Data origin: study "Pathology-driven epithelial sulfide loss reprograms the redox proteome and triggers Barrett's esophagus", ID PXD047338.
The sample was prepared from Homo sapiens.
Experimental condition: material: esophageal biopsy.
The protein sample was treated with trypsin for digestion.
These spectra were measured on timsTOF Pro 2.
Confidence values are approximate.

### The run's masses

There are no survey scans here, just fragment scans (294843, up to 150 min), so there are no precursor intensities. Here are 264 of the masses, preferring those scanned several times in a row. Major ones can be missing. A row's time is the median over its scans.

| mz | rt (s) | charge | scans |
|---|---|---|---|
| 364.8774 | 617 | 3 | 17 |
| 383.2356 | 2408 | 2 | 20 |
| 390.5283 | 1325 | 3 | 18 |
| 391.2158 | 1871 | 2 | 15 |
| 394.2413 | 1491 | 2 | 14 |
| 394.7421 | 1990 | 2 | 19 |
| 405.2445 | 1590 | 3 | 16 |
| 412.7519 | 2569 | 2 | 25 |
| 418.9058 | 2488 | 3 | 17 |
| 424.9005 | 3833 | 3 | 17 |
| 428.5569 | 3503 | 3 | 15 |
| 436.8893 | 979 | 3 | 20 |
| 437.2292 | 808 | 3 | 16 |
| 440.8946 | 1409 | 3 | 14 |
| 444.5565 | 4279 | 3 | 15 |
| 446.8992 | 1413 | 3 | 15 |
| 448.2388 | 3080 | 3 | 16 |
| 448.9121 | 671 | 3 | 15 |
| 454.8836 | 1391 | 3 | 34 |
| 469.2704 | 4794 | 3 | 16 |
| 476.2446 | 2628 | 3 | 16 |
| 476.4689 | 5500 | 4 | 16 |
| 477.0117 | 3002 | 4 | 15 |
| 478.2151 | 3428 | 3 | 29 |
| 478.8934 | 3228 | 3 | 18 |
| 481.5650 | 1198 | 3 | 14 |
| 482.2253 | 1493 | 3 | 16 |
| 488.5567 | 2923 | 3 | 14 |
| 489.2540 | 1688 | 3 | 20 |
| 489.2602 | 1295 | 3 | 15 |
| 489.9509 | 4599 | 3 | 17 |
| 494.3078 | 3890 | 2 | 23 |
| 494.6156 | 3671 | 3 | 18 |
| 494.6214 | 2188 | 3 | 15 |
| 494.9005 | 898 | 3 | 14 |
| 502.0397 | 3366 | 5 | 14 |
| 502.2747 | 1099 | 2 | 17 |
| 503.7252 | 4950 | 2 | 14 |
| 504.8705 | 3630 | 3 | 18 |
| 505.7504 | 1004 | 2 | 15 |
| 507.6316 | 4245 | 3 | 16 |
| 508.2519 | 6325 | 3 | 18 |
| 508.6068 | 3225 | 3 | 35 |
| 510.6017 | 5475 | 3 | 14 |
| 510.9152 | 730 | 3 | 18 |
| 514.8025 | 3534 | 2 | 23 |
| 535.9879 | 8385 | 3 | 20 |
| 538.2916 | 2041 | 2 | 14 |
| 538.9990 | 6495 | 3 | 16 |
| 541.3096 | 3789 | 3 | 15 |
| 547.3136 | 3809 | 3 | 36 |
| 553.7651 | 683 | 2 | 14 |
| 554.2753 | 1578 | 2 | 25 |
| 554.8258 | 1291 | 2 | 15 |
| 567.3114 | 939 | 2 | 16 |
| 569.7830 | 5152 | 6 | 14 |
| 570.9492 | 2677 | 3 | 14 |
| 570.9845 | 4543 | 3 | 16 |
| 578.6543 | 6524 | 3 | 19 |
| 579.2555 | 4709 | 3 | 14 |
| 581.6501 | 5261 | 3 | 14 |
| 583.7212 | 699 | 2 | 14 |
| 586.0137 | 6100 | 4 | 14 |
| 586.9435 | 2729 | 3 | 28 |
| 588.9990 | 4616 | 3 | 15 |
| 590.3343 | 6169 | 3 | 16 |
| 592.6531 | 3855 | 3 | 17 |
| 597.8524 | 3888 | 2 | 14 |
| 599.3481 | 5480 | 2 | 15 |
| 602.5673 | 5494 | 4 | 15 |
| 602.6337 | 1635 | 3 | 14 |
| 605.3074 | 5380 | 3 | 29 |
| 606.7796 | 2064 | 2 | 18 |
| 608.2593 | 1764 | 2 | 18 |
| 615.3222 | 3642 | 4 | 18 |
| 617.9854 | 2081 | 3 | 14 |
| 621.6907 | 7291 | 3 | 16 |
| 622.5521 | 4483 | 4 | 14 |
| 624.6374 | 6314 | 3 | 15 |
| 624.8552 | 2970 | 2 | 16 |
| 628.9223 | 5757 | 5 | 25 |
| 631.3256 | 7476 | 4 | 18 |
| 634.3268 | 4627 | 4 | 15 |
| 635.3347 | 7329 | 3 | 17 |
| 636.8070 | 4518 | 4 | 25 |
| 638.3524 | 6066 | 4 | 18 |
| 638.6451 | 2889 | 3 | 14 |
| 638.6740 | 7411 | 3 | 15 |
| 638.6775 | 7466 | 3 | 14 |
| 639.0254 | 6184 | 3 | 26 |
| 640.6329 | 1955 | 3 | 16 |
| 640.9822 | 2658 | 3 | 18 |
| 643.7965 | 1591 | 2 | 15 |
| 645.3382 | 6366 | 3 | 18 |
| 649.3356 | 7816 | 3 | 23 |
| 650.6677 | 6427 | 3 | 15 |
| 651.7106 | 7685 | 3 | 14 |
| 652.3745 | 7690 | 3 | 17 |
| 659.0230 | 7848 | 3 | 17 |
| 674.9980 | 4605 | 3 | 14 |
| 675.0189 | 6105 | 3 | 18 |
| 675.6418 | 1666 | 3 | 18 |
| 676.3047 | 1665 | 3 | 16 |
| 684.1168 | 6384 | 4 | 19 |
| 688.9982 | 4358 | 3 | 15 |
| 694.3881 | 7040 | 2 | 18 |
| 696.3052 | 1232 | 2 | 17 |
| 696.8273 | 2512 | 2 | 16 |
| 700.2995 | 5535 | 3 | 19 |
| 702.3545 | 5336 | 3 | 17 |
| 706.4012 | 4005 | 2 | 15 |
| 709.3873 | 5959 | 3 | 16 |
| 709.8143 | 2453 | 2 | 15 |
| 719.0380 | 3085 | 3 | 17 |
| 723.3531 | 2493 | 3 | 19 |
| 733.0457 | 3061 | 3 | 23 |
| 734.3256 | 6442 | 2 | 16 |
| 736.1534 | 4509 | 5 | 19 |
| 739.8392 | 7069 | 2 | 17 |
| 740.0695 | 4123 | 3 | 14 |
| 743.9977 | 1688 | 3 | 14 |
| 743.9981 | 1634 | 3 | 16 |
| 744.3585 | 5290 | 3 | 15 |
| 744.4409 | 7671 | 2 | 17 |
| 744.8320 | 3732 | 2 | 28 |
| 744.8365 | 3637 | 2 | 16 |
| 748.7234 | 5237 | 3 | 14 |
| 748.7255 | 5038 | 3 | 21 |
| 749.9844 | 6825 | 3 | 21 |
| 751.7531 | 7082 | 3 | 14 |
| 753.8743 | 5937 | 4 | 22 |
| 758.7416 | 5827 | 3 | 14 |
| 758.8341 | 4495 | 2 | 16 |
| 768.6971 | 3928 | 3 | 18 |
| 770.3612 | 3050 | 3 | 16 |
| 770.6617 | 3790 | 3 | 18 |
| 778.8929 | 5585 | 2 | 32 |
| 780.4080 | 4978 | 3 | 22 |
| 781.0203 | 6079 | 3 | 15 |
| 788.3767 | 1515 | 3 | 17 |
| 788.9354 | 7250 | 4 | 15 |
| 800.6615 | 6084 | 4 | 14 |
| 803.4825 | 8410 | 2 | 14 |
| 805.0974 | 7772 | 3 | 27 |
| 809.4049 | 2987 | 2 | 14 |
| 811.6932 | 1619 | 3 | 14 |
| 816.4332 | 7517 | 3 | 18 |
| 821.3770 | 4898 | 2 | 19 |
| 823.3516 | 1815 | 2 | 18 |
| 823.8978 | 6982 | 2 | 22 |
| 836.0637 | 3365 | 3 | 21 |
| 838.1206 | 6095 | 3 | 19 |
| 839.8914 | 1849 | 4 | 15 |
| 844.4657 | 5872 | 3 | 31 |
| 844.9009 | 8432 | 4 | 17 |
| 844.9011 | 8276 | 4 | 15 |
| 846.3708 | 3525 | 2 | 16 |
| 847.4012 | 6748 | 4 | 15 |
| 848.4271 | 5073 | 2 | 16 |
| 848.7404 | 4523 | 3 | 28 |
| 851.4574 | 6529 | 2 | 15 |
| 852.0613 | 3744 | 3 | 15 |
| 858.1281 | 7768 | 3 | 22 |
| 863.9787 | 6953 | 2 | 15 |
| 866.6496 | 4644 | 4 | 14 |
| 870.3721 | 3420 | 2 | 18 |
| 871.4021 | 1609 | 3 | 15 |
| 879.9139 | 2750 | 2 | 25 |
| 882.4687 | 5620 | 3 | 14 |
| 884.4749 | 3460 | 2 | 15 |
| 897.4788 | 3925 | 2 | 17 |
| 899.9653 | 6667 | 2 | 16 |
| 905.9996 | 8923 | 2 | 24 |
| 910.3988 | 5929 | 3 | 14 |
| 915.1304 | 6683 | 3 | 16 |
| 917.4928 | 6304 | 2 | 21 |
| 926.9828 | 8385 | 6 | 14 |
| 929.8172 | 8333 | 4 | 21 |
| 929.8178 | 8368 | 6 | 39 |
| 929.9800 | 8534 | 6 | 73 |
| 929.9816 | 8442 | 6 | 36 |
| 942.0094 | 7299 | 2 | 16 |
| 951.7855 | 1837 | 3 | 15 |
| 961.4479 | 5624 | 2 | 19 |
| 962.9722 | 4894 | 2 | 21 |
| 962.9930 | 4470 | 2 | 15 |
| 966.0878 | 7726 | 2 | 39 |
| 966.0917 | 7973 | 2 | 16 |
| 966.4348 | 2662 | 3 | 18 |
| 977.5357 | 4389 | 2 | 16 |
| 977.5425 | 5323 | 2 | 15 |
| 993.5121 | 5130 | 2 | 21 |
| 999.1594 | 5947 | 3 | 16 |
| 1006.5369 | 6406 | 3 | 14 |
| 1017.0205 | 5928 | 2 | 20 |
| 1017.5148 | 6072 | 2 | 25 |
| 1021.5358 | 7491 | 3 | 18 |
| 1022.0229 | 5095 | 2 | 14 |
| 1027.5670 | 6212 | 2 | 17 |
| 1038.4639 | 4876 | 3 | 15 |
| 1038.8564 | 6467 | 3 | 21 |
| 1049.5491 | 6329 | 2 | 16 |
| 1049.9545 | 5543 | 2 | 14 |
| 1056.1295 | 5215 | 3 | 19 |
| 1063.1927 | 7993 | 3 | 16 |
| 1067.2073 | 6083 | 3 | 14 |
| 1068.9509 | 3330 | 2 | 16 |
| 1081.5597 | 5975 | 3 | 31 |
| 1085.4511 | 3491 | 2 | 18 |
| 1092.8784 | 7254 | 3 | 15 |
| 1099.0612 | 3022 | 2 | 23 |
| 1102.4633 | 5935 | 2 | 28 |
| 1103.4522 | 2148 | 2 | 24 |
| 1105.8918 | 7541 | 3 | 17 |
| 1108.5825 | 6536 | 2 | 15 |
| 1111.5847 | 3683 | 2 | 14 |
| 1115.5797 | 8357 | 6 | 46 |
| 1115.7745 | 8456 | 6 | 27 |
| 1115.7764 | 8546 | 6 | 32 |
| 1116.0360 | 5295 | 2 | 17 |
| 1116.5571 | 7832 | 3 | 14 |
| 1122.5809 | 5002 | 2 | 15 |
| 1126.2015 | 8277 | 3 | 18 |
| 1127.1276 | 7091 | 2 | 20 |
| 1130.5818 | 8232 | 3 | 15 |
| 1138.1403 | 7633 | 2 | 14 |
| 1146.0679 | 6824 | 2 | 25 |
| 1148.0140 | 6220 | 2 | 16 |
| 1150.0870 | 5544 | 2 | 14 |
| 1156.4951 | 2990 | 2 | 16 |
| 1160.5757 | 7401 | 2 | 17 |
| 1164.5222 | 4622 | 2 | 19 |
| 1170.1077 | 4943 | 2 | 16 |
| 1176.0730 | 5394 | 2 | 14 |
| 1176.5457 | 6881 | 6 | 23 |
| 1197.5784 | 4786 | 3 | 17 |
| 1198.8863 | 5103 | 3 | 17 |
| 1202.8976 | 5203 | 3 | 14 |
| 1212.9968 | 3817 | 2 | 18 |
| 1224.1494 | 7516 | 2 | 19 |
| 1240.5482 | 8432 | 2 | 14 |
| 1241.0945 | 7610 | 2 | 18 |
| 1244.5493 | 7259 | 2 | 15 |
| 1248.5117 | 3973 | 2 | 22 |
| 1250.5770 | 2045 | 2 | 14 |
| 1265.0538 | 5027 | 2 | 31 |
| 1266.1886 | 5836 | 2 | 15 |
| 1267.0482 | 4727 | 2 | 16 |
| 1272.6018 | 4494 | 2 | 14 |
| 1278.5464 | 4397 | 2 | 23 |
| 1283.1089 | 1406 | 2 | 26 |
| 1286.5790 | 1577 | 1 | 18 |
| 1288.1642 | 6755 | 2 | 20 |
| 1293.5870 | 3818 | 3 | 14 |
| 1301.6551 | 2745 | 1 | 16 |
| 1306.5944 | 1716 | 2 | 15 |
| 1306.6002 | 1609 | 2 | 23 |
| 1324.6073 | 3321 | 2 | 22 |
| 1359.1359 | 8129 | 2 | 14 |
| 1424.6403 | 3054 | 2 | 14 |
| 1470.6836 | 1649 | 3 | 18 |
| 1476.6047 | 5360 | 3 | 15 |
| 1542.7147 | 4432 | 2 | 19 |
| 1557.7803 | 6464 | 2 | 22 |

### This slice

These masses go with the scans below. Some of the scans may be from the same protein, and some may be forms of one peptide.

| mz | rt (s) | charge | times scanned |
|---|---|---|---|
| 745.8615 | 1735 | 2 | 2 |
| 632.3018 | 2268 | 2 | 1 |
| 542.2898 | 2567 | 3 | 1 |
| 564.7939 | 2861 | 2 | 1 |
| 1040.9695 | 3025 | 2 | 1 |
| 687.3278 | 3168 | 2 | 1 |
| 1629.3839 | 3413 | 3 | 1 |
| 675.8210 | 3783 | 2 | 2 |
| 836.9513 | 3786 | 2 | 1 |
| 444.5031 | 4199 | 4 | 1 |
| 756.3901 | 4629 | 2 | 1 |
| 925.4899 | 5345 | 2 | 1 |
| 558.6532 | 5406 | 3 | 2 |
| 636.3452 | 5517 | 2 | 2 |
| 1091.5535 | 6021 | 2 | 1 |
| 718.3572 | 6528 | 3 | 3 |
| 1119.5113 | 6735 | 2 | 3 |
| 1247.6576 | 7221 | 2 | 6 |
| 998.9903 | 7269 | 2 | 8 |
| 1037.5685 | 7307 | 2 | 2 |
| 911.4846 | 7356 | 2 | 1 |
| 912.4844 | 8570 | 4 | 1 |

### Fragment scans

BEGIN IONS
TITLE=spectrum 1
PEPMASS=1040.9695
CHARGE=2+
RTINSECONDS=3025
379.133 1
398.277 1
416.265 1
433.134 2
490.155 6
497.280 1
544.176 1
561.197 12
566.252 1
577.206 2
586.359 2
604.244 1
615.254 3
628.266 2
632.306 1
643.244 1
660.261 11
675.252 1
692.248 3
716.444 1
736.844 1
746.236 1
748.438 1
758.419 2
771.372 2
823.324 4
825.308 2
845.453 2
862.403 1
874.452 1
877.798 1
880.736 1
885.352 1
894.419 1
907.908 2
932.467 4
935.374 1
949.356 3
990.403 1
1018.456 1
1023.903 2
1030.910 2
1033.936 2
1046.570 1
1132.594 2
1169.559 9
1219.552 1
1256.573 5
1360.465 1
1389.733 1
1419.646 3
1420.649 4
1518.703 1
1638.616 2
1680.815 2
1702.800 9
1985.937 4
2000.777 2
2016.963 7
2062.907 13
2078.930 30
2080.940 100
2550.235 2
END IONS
First choice: SSGM[+15.9949]PTDQESLSSGDAVLQR, 90%
Source protein: A-kinase anchor protein 13 (AKAP13, Q12802)
Labelled peaks: b4 at 379.133, y3 at 416.265, y5 at 586.359, b7 at 692.248, y7 at 758.419, y8 at 845.453, b9-CH4SO at 885.352, y9 at 932.467, b9 at 949.356, y11 at 1132.594, y16 at 1702.800, parent at 2080.940

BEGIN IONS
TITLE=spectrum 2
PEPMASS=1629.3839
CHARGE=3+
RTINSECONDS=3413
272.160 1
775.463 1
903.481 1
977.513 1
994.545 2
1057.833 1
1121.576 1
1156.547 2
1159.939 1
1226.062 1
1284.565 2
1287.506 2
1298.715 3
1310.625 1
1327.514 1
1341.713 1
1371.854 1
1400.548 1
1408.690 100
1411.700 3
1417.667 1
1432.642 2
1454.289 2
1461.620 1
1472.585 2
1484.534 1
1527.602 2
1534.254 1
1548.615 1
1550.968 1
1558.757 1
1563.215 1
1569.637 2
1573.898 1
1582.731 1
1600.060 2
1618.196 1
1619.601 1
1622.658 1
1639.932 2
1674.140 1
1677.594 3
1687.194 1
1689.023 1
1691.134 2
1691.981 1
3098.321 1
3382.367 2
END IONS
First choice: unassigned

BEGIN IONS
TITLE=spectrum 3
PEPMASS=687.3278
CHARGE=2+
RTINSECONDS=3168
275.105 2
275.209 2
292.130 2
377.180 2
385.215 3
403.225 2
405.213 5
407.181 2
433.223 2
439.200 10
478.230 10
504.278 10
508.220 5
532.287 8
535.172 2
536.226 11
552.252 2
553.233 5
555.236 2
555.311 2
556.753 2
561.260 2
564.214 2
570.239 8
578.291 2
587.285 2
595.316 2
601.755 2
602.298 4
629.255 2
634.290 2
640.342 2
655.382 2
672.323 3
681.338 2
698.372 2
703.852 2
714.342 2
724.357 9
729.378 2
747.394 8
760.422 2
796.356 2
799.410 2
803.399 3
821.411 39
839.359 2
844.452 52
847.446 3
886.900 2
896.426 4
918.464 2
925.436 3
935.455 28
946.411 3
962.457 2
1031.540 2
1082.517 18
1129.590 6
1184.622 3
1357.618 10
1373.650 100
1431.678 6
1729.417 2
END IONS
First choice: M[+31.9898]KFNPFVTSDR, 90%
Source protein: Large ribosomal subunit protein uL24 (RPL26, P61254) (or a close relative)
Labelled peaks: b2-NH3 at 275.105, b2 at 292.130, y3 at 377.180, b3 at 439.200, y4 at 478.230, b4 at 553.233, y6 at 724.357, y7-H2O at 803.399, y7 at 821.411, b7 at 896.426, y8 at 935.455, y9 at 1082.517, parent at 1373.650

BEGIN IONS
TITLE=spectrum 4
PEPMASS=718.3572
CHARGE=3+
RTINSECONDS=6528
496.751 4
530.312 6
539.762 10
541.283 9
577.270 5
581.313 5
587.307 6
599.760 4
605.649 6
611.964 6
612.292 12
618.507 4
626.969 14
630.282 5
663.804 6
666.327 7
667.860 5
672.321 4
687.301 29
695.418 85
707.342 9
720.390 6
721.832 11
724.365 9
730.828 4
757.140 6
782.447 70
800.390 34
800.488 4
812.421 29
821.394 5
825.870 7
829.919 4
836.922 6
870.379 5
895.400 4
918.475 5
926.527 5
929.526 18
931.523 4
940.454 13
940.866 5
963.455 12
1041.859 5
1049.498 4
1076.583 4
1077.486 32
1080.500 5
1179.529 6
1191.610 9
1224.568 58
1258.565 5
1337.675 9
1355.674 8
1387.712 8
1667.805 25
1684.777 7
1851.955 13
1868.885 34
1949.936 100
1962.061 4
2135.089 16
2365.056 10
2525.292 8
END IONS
First choice: RATENDIYNFFSPLNPVR, 90%
Source protein: Heterogeneous nuclear ribonucleoprotein H (HNRNPH1, P31943)
Labelled peaks: y10-NH3 2+ at 587.307, y17 3+ at 666.327, b6 at 687.301, y6 at 695.418, y7 at 782.447, b7 at 800.390, y8 at 929.526, b16 2+ at 940.454, b8 at 963.455, a9 at 1049.498, y9 at 1076.583, b9 at 1077.486, b10 at 1224.568

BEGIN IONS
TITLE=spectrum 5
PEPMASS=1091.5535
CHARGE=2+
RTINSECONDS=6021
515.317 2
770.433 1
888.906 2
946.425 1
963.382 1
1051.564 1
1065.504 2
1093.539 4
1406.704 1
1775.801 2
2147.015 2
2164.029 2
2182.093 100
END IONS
First choice: IPSFFPSPEEPPSPSAPSIAK, 60%
Source protein: A-kinase anchor protein 13 (AKAP13, Q12802), if the peptide is right
Labelled peaks: y5 at 515.317, y8 at 770.433, y11 at 1051.564, y14 at 1406.704, parent at 2182.093

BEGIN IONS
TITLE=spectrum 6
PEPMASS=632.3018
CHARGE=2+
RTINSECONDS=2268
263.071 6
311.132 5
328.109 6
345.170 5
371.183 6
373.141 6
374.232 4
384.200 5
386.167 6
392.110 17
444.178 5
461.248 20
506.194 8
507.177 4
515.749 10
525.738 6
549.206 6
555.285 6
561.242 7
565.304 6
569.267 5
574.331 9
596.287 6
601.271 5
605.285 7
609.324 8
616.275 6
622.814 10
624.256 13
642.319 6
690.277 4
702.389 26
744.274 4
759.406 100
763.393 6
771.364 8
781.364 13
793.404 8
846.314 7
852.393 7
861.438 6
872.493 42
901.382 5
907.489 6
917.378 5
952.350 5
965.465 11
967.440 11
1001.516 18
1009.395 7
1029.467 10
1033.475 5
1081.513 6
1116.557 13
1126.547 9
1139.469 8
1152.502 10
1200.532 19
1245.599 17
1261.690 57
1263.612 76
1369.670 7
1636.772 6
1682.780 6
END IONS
First choice: M[+15.9949]DELGAGIAQSR, 99%
Source protein: E3 ubiquitin-protein ligase TRIM47 (TRIM47, Q96LD4)
Labelled peaks: b2 at 263.071, b3 at 392.110, y4 at 461.248, y5 at 574.331, b7 at 690.277, y7 at 702.389, y8 at 759.406, y9 at 872.493, y11 at 1116.557

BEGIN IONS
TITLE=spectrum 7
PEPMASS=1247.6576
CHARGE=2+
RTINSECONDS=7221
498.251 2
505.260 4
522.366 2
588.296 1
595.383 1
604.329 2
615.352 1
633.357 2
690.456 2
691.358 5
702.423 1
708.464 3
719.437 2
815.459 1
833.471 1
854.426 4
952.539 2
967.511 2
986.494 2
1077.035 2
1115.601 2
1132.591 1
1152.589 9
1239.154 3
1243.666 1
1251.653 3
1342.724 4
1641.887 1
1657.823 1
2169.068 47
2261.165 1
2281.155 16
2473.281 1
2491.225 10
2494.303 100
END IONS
First choice: VILPVSVDEYQVGQLYSVAEASK, 99%
Source protein: Phosphatidylinositol transfer protein alpha isoform (PITPNA, Q00169)
Labelled peaks: y5 at 505.260, b5 at 522.366, y6 at 604.329, b7-H2O at 690.456, y7 at 691.358, b7 at 708.464, y8 at 854.426, b9 at 952.539, y9 at 967.511, b10 at 1115.601, y21-H2O 2+ at 1132.591, y11 at 1152.589, parent-NH3 2+ at 1239.154, b11 at 1243.666, y12 at 1251.653, b12 at 1342.724, y20 at 2169.068, b21 at 2261.165, parent at 2494.303

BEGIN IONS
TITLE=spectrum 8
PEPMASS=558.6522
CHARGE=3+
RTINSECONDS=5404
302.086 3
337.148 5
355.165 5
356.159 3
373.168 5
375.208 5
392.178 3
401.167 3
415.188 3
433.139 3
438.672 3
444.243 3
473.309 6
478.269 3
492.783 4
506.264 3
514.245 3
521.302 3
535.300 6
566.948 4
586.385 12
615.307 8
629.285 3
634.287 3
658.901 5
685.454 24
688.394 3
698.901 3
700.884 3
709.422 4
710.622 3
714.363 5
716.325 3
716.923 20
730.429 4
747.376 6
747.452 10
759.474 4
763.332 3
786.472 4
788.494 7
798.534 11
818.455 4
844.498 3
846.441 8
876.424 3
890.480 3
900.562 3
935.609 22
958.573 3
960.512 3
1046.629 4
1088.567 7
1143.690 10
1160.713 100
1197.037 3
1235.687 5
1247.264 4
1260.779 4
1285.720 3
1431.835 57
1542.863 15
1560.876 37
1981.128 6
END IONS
First choice: IEDGVPQHLVLVLGGK, 99%
Source protein: Collagen alpha-3(VI) chain (COL6A3, P12111)
Labelled peaks: int EDGV at 401.167, b4 at 415.188, y5 at 473.309, b5 at 514.245, y6 at 586.385, y13 2+ at 658.901, y7 at 685.454, b13-NH3 2+ at 698.901, y8 at 798.534, b8 at 876.424, y9 at 935.609, y10-NH3 at 1046.629, b10 at 1088.567, y11-NH3 at 1143.690, y11 at 1160.713, y14 at 1431.835, y15-H2O at 1542.863, y15 at 1560.876

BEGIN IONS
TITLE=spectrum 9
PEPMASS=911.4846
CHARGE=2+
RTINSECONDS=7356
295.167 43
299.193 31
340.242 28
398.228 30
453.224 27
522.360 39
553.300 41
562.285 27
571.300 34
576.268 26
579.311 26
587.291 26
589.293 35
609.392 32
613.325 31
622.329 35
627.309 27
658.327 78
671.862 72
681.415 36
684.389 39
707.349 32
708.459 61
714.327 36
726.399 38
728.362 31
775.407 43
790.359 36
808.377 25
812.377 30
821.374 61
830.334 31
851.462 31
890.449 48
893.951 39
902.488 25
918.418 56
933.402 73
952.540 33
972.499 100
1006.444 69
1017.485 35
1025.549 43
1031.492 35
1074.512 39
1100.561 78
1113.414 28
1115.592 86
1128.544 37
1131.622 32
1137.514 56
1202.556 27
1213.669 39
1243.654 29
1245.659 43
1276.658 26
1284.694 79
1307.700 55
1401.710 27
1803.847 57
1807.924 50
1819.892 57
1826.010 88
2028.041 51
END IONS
Relative to scan 7, the neutral mass is about 672.35 Da lighter. Recurring here: scan 7's b5, b7, b9, b10 and b11. Moved by the same mass: that scan's y9 to 295.167 (y2 here), y12 to 579.311 (y5 here).
First choice: VILPVSVDEYQVGQLY, 90%
Source protein: Phosphatidylinositol transfer protein alpha isoform (PITPNA, Q00169)
Labelled peaks: y2 at 295.167, b5 at 522.360, y5-NH3 at 562.285, y5 at 579.311, b6 at 609.392, b7 at 708.459, parent-H2O 2+ at 902.488, b9 at 952.540, b10 at 1115.592, b11 at 1243.654

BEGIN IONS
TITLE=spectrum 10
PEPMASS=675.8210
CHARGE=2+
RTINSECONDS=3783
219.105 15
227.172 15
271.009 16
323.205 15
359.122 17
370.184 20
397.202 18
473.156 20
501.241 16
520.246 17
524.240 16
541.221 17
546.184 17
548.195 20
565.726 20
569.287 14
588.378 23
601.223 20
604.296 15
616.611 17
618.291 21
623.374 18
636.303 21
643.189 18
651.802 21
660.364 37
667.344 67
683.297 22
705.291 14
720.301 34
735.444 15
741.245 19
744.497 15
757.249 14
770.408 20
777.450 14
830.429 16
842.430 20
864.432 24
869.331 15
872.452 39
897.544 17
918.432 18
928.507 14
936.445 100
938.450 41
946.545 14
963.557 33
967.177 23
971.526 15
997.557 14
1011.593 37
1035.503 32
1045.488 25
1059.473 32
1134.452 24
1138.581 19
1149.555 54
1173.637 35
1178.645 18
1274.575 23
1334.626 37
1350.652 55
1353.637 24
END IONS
First choice: SNNVEM[+15.9949]DWVLK, 90%
Source protein: Heterogeneous nuclear ribonucleoprotein H (HNRNPH1, P31943)
Labelled peaks: y5 at 660.364, y7-CH4SO at 872.452, y7-H2O at 918.432, y7 at 936.445, y8-CH4SO at 971.526, y8 at 1035.503, y9 at 1149.555

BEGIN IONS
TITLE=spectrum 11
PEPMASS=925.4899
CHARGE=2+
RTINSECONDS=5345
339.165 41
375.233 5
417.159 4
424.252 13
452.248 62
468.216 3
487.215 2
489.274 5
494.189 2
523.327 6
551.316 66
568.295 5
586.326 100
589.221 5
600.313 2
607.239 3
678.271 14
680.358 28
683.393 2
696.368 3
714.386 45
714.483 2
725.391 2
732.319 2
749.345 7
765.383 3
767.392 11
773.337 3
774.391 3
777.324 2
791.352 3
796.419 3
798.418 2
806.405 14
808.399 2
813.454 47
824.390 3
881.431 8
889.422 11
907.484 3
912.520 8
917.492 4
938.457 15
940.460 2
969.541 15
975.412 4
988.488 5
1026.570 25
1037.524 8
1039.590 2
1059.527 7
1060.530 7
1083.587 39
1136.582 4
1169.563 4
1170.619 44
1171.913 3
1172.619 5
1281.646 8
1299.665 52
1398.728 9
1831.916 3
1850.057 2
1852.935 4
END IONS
First choice: SPPAVVEEKWKPQAQR, 60%
Source protein: Zinc finger protein 618 (ZNF618, Q5T7W0), if the peptide is right
Labelled peaks: a5 at 424.252, b5 at 452.248, b6 at 551.316, b7 at 680.358, y9 at 1170.619, y10-H2O at 1281.646, y10 at 1299.665, y11 at 1398.728

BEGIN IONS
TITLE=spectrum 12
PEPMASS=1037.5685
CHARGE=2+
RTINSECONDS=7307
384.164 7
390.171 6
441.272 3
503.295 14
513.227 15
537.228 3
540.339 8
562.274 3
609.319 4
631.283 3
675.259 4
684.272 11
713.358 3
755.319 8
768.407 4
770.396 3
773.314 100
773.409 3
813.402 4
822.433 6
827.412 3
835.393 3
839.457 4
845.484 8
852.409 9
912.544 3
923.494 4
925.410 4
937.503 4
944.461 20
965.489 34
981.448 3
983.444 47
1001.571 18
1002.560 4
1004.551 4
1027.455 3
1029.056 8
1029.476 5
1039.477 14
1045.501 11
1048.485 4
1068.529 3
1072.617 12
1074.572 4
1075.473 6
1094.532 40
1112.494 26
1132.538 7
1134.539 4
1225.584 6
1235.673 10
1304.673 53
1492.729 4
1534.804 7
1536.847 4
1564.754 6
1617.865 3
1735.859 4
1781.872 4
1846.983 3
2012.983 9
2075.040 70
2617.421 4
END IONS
First choice: LDVLVNNAYAGVQTILNTR, 90%
Source protein: Dehydrogenase/reductase SDR family member 1 (DHRS1, Q96LJ7)
Labelled peaks: b4 at 441.272, y4 at 503.295, b5 at 540.339, b8-NH3 at 822.433, b8 at 839.457, y7 at 845.484, y9 at 1001.571, parent-NH3 2+ at 1029.056, y10 at 1072.617, y11 at 1235.673, y14 at 1534.804

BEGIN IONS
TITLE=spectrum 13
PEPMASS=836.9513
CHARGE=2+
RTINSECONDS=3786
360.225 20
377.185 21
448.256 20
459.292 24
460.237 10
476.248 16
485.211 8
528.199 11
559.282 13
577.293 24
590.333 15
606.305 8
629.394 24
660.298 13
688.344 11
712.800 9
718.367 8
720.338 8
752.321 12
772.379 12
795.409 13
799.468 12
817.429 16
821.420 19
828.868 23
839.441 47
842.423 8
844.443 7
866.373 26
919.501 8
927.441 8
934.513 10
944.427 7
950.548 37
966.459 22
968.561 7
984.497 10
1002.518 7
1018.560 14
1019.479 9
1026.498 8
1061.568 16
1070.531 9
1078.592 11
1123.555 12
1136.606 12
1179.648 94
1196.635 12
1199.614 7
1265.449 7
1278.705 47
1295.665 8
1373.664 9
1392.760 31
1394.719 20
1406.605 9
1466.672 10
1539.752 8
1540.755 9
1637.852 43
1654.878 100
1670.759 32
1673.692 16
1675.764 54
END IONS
First choice: none found

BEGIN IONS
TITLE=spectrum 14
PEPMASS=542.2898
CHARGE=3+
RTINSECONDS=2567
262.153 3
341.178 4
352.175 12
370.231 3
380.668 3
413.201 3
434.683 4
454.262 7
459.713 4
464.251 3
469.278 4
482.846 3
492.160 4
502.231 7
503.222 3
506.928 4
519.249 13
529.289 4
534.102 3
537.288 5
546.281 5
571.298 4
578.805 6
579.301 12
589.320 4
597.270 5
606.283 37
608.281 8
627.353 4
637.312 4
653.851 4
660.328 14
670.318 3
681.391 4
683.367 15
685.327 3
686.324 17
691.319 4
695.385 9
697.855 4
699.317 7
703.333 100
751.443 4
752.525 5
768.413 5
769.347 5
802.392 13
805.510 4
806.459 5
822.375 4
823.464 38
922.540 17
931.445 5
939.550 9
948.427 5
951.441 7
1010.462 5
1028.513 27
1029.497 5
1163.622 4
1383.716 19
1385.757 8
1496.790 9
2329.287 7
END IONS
First choice: AGLQVKPEVPSQESR, 99%
Source protein: Ankyrin repeat domain-containing protein 35 (ANKRD35, Q8N283)
Labelled peaks: y2 at 262.153, y6 2+ at 352.175, int EVPS at 413.201, int VKPE at 454.262, b5 at 469.278, y4-NH3 at 502.231, y4 at 519.249, y10 2+ at 578.805, y5 at 606.283, y12-H2O 2+ at 683.367, y6-H2O at 685.327, y6-NH3 at 686.324, y6 at 703.333, y14-H2O 2+ at 768.413, y7 at 802.392, b8 at 823.464, b9 at 922.540, y8 at 931.445, y9 at 1028.513, y12 at 1383.716, y13 at 1496.790

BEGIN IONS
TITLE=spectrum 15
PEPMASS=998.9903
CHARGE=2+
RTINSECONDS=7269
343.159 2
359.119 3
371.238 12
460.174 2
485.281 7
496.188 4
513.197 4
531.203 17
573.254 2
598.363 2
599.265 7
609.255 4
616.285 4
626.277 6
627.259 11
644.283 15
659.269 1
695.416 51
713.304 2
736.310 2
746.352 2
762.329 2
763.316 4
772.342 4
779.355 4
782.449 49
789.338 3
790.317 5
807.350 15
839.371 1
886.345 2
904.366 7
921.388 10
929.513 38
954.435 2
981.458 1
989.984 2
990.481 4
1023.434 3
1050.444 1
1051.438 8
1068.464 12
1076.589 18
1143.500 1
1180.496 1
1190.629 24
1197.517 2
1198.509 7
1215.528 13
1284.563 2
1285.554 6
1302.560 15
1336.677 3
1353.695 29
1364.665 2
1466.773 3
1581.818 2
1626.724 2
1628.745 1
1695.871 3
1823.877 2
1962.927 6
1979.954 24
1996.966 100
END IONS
Relative to scan 4, this peptide measures about 156.08 Da lighter. Shared peaks include scan 4's y6, y7, y8 and y9. Shifted by that mass: scan 4's b9 to 921.388 (b8 here), b10 to 1068.464 (b9 here).
First choice: ATENDIYNFFSPLNPVR, 99%
Source protein: Heterogeneous nuclear ribonucleoprotein H (HNRNPH1, P31943) (or a close relative)
Labelled peaks: int NDI at 343.159, int END at 359.119, y3 at 371.238, y4 at 485.281, b5-H2O at 513.197, b5 at 531.203, y5 at 598.363, b6-H2O at 626.277, b6-NH3 at 627.259, b6 at 644.283, y6 at 695.416, a7 at 779.355, y7 at 782.449, b7-H2O at 789.338, b7-NH3 at 790.317, b7 at 807.350, b8-NH3 at 904.366, b8 at 921.388, y8 at 929.513, parent-H2O 2+ at 989.984, parent-NH3 2+ at 990.481, b9-H2O at 1050.444, b9-NH3 at 1051.438, b9 at 1068.464, y9 at 1076.589, y10 at 1190.629, b10-H2O at 1197.517, b10-NH3 at 1198.509, b10 at 1215.528, b11-H2O at 1284.563, b11-NH3 at 1285.554, b11 at 1302.560, y11-NH3 at 1336.677, y11 at 1353.695, y12 at 1466.773, y13 at 1581.818, b14 at 1626.724, y14 at 1695.871, parent at 1996.966

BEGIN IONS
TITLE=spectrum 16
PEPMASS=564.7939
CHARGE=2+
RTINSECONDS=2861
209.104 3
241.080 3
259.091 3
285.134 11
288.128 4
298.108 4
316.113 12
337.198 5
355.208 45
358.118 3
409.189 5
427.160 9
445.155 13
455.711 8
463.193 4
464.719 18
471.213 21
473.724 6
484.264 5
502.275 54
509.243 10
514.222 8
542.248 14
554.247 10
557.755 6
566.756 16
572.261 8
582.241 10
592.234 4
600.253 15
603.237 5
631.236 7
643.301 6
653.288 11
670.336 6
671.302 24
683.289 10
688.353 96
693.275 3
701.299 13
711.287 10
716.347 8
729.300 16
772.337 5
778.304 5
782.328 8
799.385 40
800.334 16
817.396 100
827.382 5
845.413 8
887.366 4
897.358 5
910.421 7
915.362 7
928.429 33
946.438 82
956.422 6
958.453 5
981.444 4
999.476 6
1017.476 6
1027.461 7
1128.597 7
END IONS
First choice: TIPTFQM[+15.9949]FK, 80%
Source protein: Thioredoxin domain-containing protein 8 (TXNDC8, Q6A555), if the peptide is right
Labelled peaks: b6 at 688.353, y5 at 716.347, y6-H2O at 799.385, y6 at 817.396

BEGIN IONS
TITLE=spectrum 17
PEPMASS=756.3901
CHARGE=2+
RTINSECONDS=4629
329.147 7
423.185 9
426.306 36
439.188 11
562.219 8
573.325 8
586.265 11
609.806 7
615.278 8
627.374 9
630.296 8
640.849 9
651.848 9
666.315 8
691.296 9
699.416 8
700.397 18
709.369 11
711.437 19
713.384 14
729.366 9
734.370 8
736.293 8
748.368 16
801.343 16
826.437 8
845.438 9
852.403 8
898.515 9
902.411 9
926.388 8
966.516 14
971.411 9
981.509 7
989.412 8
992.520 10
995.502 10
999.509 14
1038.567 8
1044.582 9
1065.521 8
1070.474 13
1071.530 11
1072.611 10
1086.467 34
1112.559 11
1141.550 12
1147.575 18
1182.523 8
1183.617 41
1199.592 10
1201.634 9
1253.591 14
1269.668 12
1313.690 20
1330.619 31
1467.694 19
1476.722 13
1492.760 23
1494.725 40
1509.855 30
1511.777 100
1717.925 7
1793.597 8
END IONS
First choice: ALKLPSTGEGTQFY, 75%
Source protein: Heme oxygenase 2 (HMOX2, P30519), if the peptide is right
Labelled peaks: y2 at 329.147, b4 at 426.306, y5 at 615.278, b7 at 711.437, y7 at 801.343, y9-H2O at 971.411, y9 at 989.412, y10 at 1086.467, y11-NH3 at 1182.523, b12 at 1183.617, b13-NH3 at 1313.690

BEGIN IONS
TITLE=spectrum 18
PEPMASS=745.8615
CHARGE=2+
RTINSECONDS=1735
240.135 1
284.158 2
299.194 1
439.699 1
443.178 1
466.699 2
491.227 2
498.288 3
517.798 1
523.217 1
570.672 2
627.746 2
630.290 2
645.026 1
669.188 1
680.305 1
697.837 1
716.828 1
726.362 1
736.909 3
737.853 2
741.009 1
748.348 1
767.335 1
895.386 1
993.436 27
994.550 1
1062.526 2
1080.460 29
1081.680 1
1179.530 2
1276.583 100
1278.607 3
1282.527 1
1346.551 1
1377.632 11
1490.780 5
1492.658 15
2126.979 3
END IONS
First choice: LTPVSPESSSTEEK, 99%
Source protein: Sequestosome-1 (SQSTM1, Q13501)
Labelled peaks: int PVS at 284.158, b5 at 498.288, y6 at 680.305, y7 at 767.335, y9 at 993.436, y10 at 1080.460, y11 at 1179.530, y12 at 1276.583, y13 at 1377.632

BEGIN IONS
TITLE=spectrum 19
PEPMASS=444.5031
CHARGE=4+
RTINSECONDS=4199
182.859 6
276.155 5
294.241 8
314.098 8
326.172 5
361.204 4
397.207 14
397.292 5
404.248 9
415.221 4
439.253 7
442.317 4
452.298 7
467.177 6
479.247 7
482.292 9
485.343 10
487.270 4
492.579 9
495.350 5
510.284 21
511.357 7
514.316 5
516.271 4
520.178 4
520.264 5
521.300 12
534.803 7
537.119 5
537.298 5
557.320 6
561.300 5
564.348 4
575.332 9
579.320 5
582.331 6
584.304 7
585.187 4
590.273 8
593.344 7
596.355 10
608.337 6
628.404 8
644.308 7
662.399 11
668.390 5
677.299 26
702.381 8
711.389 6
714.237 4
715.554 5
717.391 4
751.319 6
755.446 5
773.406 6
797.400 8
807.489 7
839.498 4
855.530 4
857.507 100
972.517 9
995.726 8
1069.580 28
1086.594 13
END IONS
First choice: APLDIPVPDPVKEKEK, 90%
Source protein: Proteasome activator complex subunit 1 (PSME1, Q06323)
Labelled peaks: y2 at 276.155, int PLD at 326.172, b4 at 397.207, y3 at 404.248, int PLDI at 439.253, a5 at 482.292, b5 at 510.284, y4-NH3 at 516.271, int PDPVK at 537.298, y7-H2O at 839.498, y7 at 857.507, y8 at 972.517, y9 at 1069.580

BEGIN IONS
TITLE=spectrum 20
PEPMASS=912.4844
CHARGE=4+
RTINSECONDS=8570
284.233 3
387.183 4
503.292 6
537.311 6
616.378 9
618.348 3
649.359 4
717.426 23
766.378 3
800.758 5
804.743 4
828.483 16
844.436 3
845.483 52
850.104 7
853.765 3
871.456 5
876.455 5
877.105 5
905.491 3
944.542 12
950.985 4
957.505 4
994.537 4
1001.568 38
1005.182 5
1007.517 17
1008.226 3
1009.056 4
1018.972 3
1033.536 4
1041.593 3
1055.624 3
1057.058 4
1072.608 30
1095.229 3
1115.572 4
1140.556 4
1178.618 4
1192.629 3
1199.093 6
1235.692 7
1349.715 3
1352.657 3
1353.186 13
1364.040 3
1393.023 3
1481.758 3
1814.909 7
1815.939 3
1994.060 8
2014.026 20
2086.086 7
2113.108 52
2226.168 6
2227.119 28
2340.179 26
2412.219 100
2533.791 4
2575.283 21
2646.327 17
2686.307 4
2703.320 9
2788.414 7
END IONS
Relative to scan 12, this peptide measures about 1572.79 Da heavier. Recurring here: that scan's y4, y7, y9, y10 and y11. Moved by the same mass: scan 12's b4 to 2014.026 (b17 here), b5 to 2113.108 (b18 here), b8 to 2412.219 (b21 here).
First choice: SLFEQVDREQQGRLDVLVNNAYAGVQTILNTR, 90%
Source protein: Dehydrogenase/reductase SDR family member 1 (DHRS1, Q96LJ7)
Labelled peaks: y4 at 503.292, y5 at 616.378, y11 2+ at 618.348, y6 at 717.426, b21 3+ at 804.743, y7 at 845.483, y8 at 944.542, b16 2+ at 950.985, y9 at 1001.568, b17 2+ at 1007.517, b18 2+ at 1057.058, y10 at 1072.608, y11 at 1235.692, b17 at 2014.026, b18 at 2113.108, b19 at 2227.119, b21 at 2412.219, b22 at 2575.283, b23 at 2646.327, b24-NH3 at 2686.307, b24 at 2703.320

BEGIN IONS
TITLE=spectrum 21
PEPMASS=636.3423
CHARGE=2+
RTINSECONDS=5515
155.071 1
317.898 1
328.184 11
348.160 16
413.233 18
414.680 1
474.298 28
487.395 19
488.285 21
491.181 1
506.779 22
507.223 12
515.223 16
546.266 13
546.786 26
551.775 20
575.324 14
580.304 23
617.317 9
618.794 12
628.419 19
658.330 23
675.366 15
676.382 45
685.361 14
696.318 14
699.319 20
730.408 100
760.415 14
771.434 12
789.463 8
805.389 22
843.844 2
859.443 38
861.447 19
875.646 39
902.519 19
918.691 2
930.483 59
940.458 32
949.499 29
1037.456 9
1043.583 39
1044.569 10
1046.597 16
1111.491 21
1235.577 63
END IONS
First choice: EVLAELEALER, 98%
Source protein: Phosphoenolpyruvate carboxykinase [GTP], mitochondrial (PCK2, Q16822)
Labelled peaks: b4 at 413.233, y4 at 488.285, y5 at 617.317, y6 at 730.408, y7 at 859.443, y8 at 930.483, y9 at 1043.583

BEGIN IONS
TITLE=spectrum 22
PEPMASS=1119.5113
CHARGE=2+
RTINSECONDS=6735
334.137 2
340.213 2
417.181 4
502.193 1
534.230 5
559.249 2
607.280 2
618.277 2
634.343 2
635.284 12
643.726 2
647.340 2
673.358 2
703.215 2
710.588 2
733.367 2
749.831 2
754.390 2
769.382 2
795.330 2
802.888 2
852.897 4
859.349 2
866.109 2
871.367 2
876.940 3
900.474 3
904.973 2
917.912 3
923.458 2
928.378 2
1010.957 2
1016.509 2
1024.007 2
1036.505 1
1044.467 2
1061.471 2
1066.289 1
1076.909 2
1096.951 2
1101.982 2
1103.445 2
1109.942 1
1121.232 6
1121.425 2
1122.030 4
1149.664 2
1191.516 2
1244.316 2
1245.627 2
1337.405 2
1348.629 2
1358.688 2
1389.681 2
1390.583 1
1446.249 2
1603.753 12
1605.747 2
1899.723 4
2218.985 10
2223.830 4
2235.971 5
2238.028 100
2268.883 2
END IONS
First choice: AFWETPASM[+15.9949]WDDINNVGLR, 60%
Source protein: Dehydrogenase/reductase SDR family member 1 (DHRS1, Q96LJ7), if the peptide is right
Labelled peaks: b4 at 534.230, a5 at 607.280, b5 at 635.284, y15 2+ at 852.897, y8 at 900.474, y11 at 1348.629, y14 at 1603.753, parent at 2238.028

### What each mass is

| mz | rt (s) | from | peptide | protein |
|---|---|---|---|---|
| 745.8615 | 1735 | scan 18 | LTPVSPESSSTEEK | SQSTM1 |
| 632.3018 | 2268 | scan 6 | M[+15.9949]DELGAGIAQSR | TRIM47 |
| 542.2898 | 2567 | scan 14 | AGLQVKPEVPSQESR | ANKRD35 |
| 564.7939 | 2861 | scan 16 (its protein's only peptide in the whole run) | TIPTFQM[+15.9949]FK (uncertain) | TXNDC8, if the peptide is right (rests on one peptide) |
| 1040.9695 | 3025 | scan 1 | SSGM[+15.9949]PTDQESLSSGDAVLQR | AKAP13 |
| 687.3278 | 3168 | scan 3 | M[+31.9898]KFNPFVTSDR | RPL26 (or a close relative) |
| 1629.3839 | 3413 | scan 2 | unlabelled | - |
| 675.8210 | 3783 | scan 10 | SNNVEM[+15.9949]DWVLK | HNRNPH1 |
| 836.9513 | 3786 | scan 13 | unlabelled | - |
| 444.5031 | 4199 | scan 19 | APLDIPVPDPVKEKEK | PSME1 |
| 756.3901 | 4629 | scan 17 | ALKLPSTGEGTQFY (uncertain) | HMOX2, if the peptide is right |
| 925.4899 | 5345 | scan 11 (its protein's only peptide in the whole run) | SPPAVVEEKWKPQAQR (uncertain) | ZNF618, if the peptide is right (rests on one peptide) |
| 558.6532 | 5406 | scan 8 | IEDGVPQHLVLVLGGK | COL6A3 |
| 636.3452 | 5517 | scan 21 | EVLAELEALER | PCK2 |
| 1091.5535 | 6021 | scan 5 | IPSFFPSPEEPPSPSAPSIAK (uncertain) | AKAP13, if the peptide is right |
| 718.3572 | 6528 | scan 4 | RATENDIYNFFSPLNPVR | HNRNPH1 |
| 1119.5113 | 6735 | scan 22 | AFWETPASM[+15.9949]WDDINNVGLR (uncertain) | DHRS1, if the peptide is right |
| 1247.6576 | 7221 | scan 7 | VILPVSVDEYQVGQLYSVAEASK | PITPNA |
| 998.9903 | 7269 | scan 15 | ATENDIYNFFSPLNPVR | HNRNPH1 (or a close relative) |
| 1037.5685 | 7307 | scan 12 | LDVLVNNAYAGVQTILNTR | DHRS1 |
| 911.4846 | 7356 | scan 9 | VILPVSVDEYQVGQLY | PITPNA |
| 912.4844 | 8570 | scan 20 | SLFEQVDREQQGRLDVLVNNAYAGVQTILNTR | DHRS1 |

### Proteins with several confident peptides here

- Scans 4, 10 and 15: 3 peptides of Heterogeneous nuclear ribonucleoprotein H (HNRNPH1, P31943). These scans cover residues 88-98 and 299-316 of its 449 residues. 1 of the peptides could also come from a close relative.
- Scans 7 and 9: 2 peptides of Phosphatidylinositol transfer protein alpha isoform (PITPNA, Q00169). These scans cover residues 9-31 of its 270 residues.
- Scans 12 and 20: 2 peptides of Dehydrogenase/reductase SDR family member 1 (DHRS1, Q96LJ7). These scans cover residues 73-104 of its 313 residues. Scan 22 may belong here too.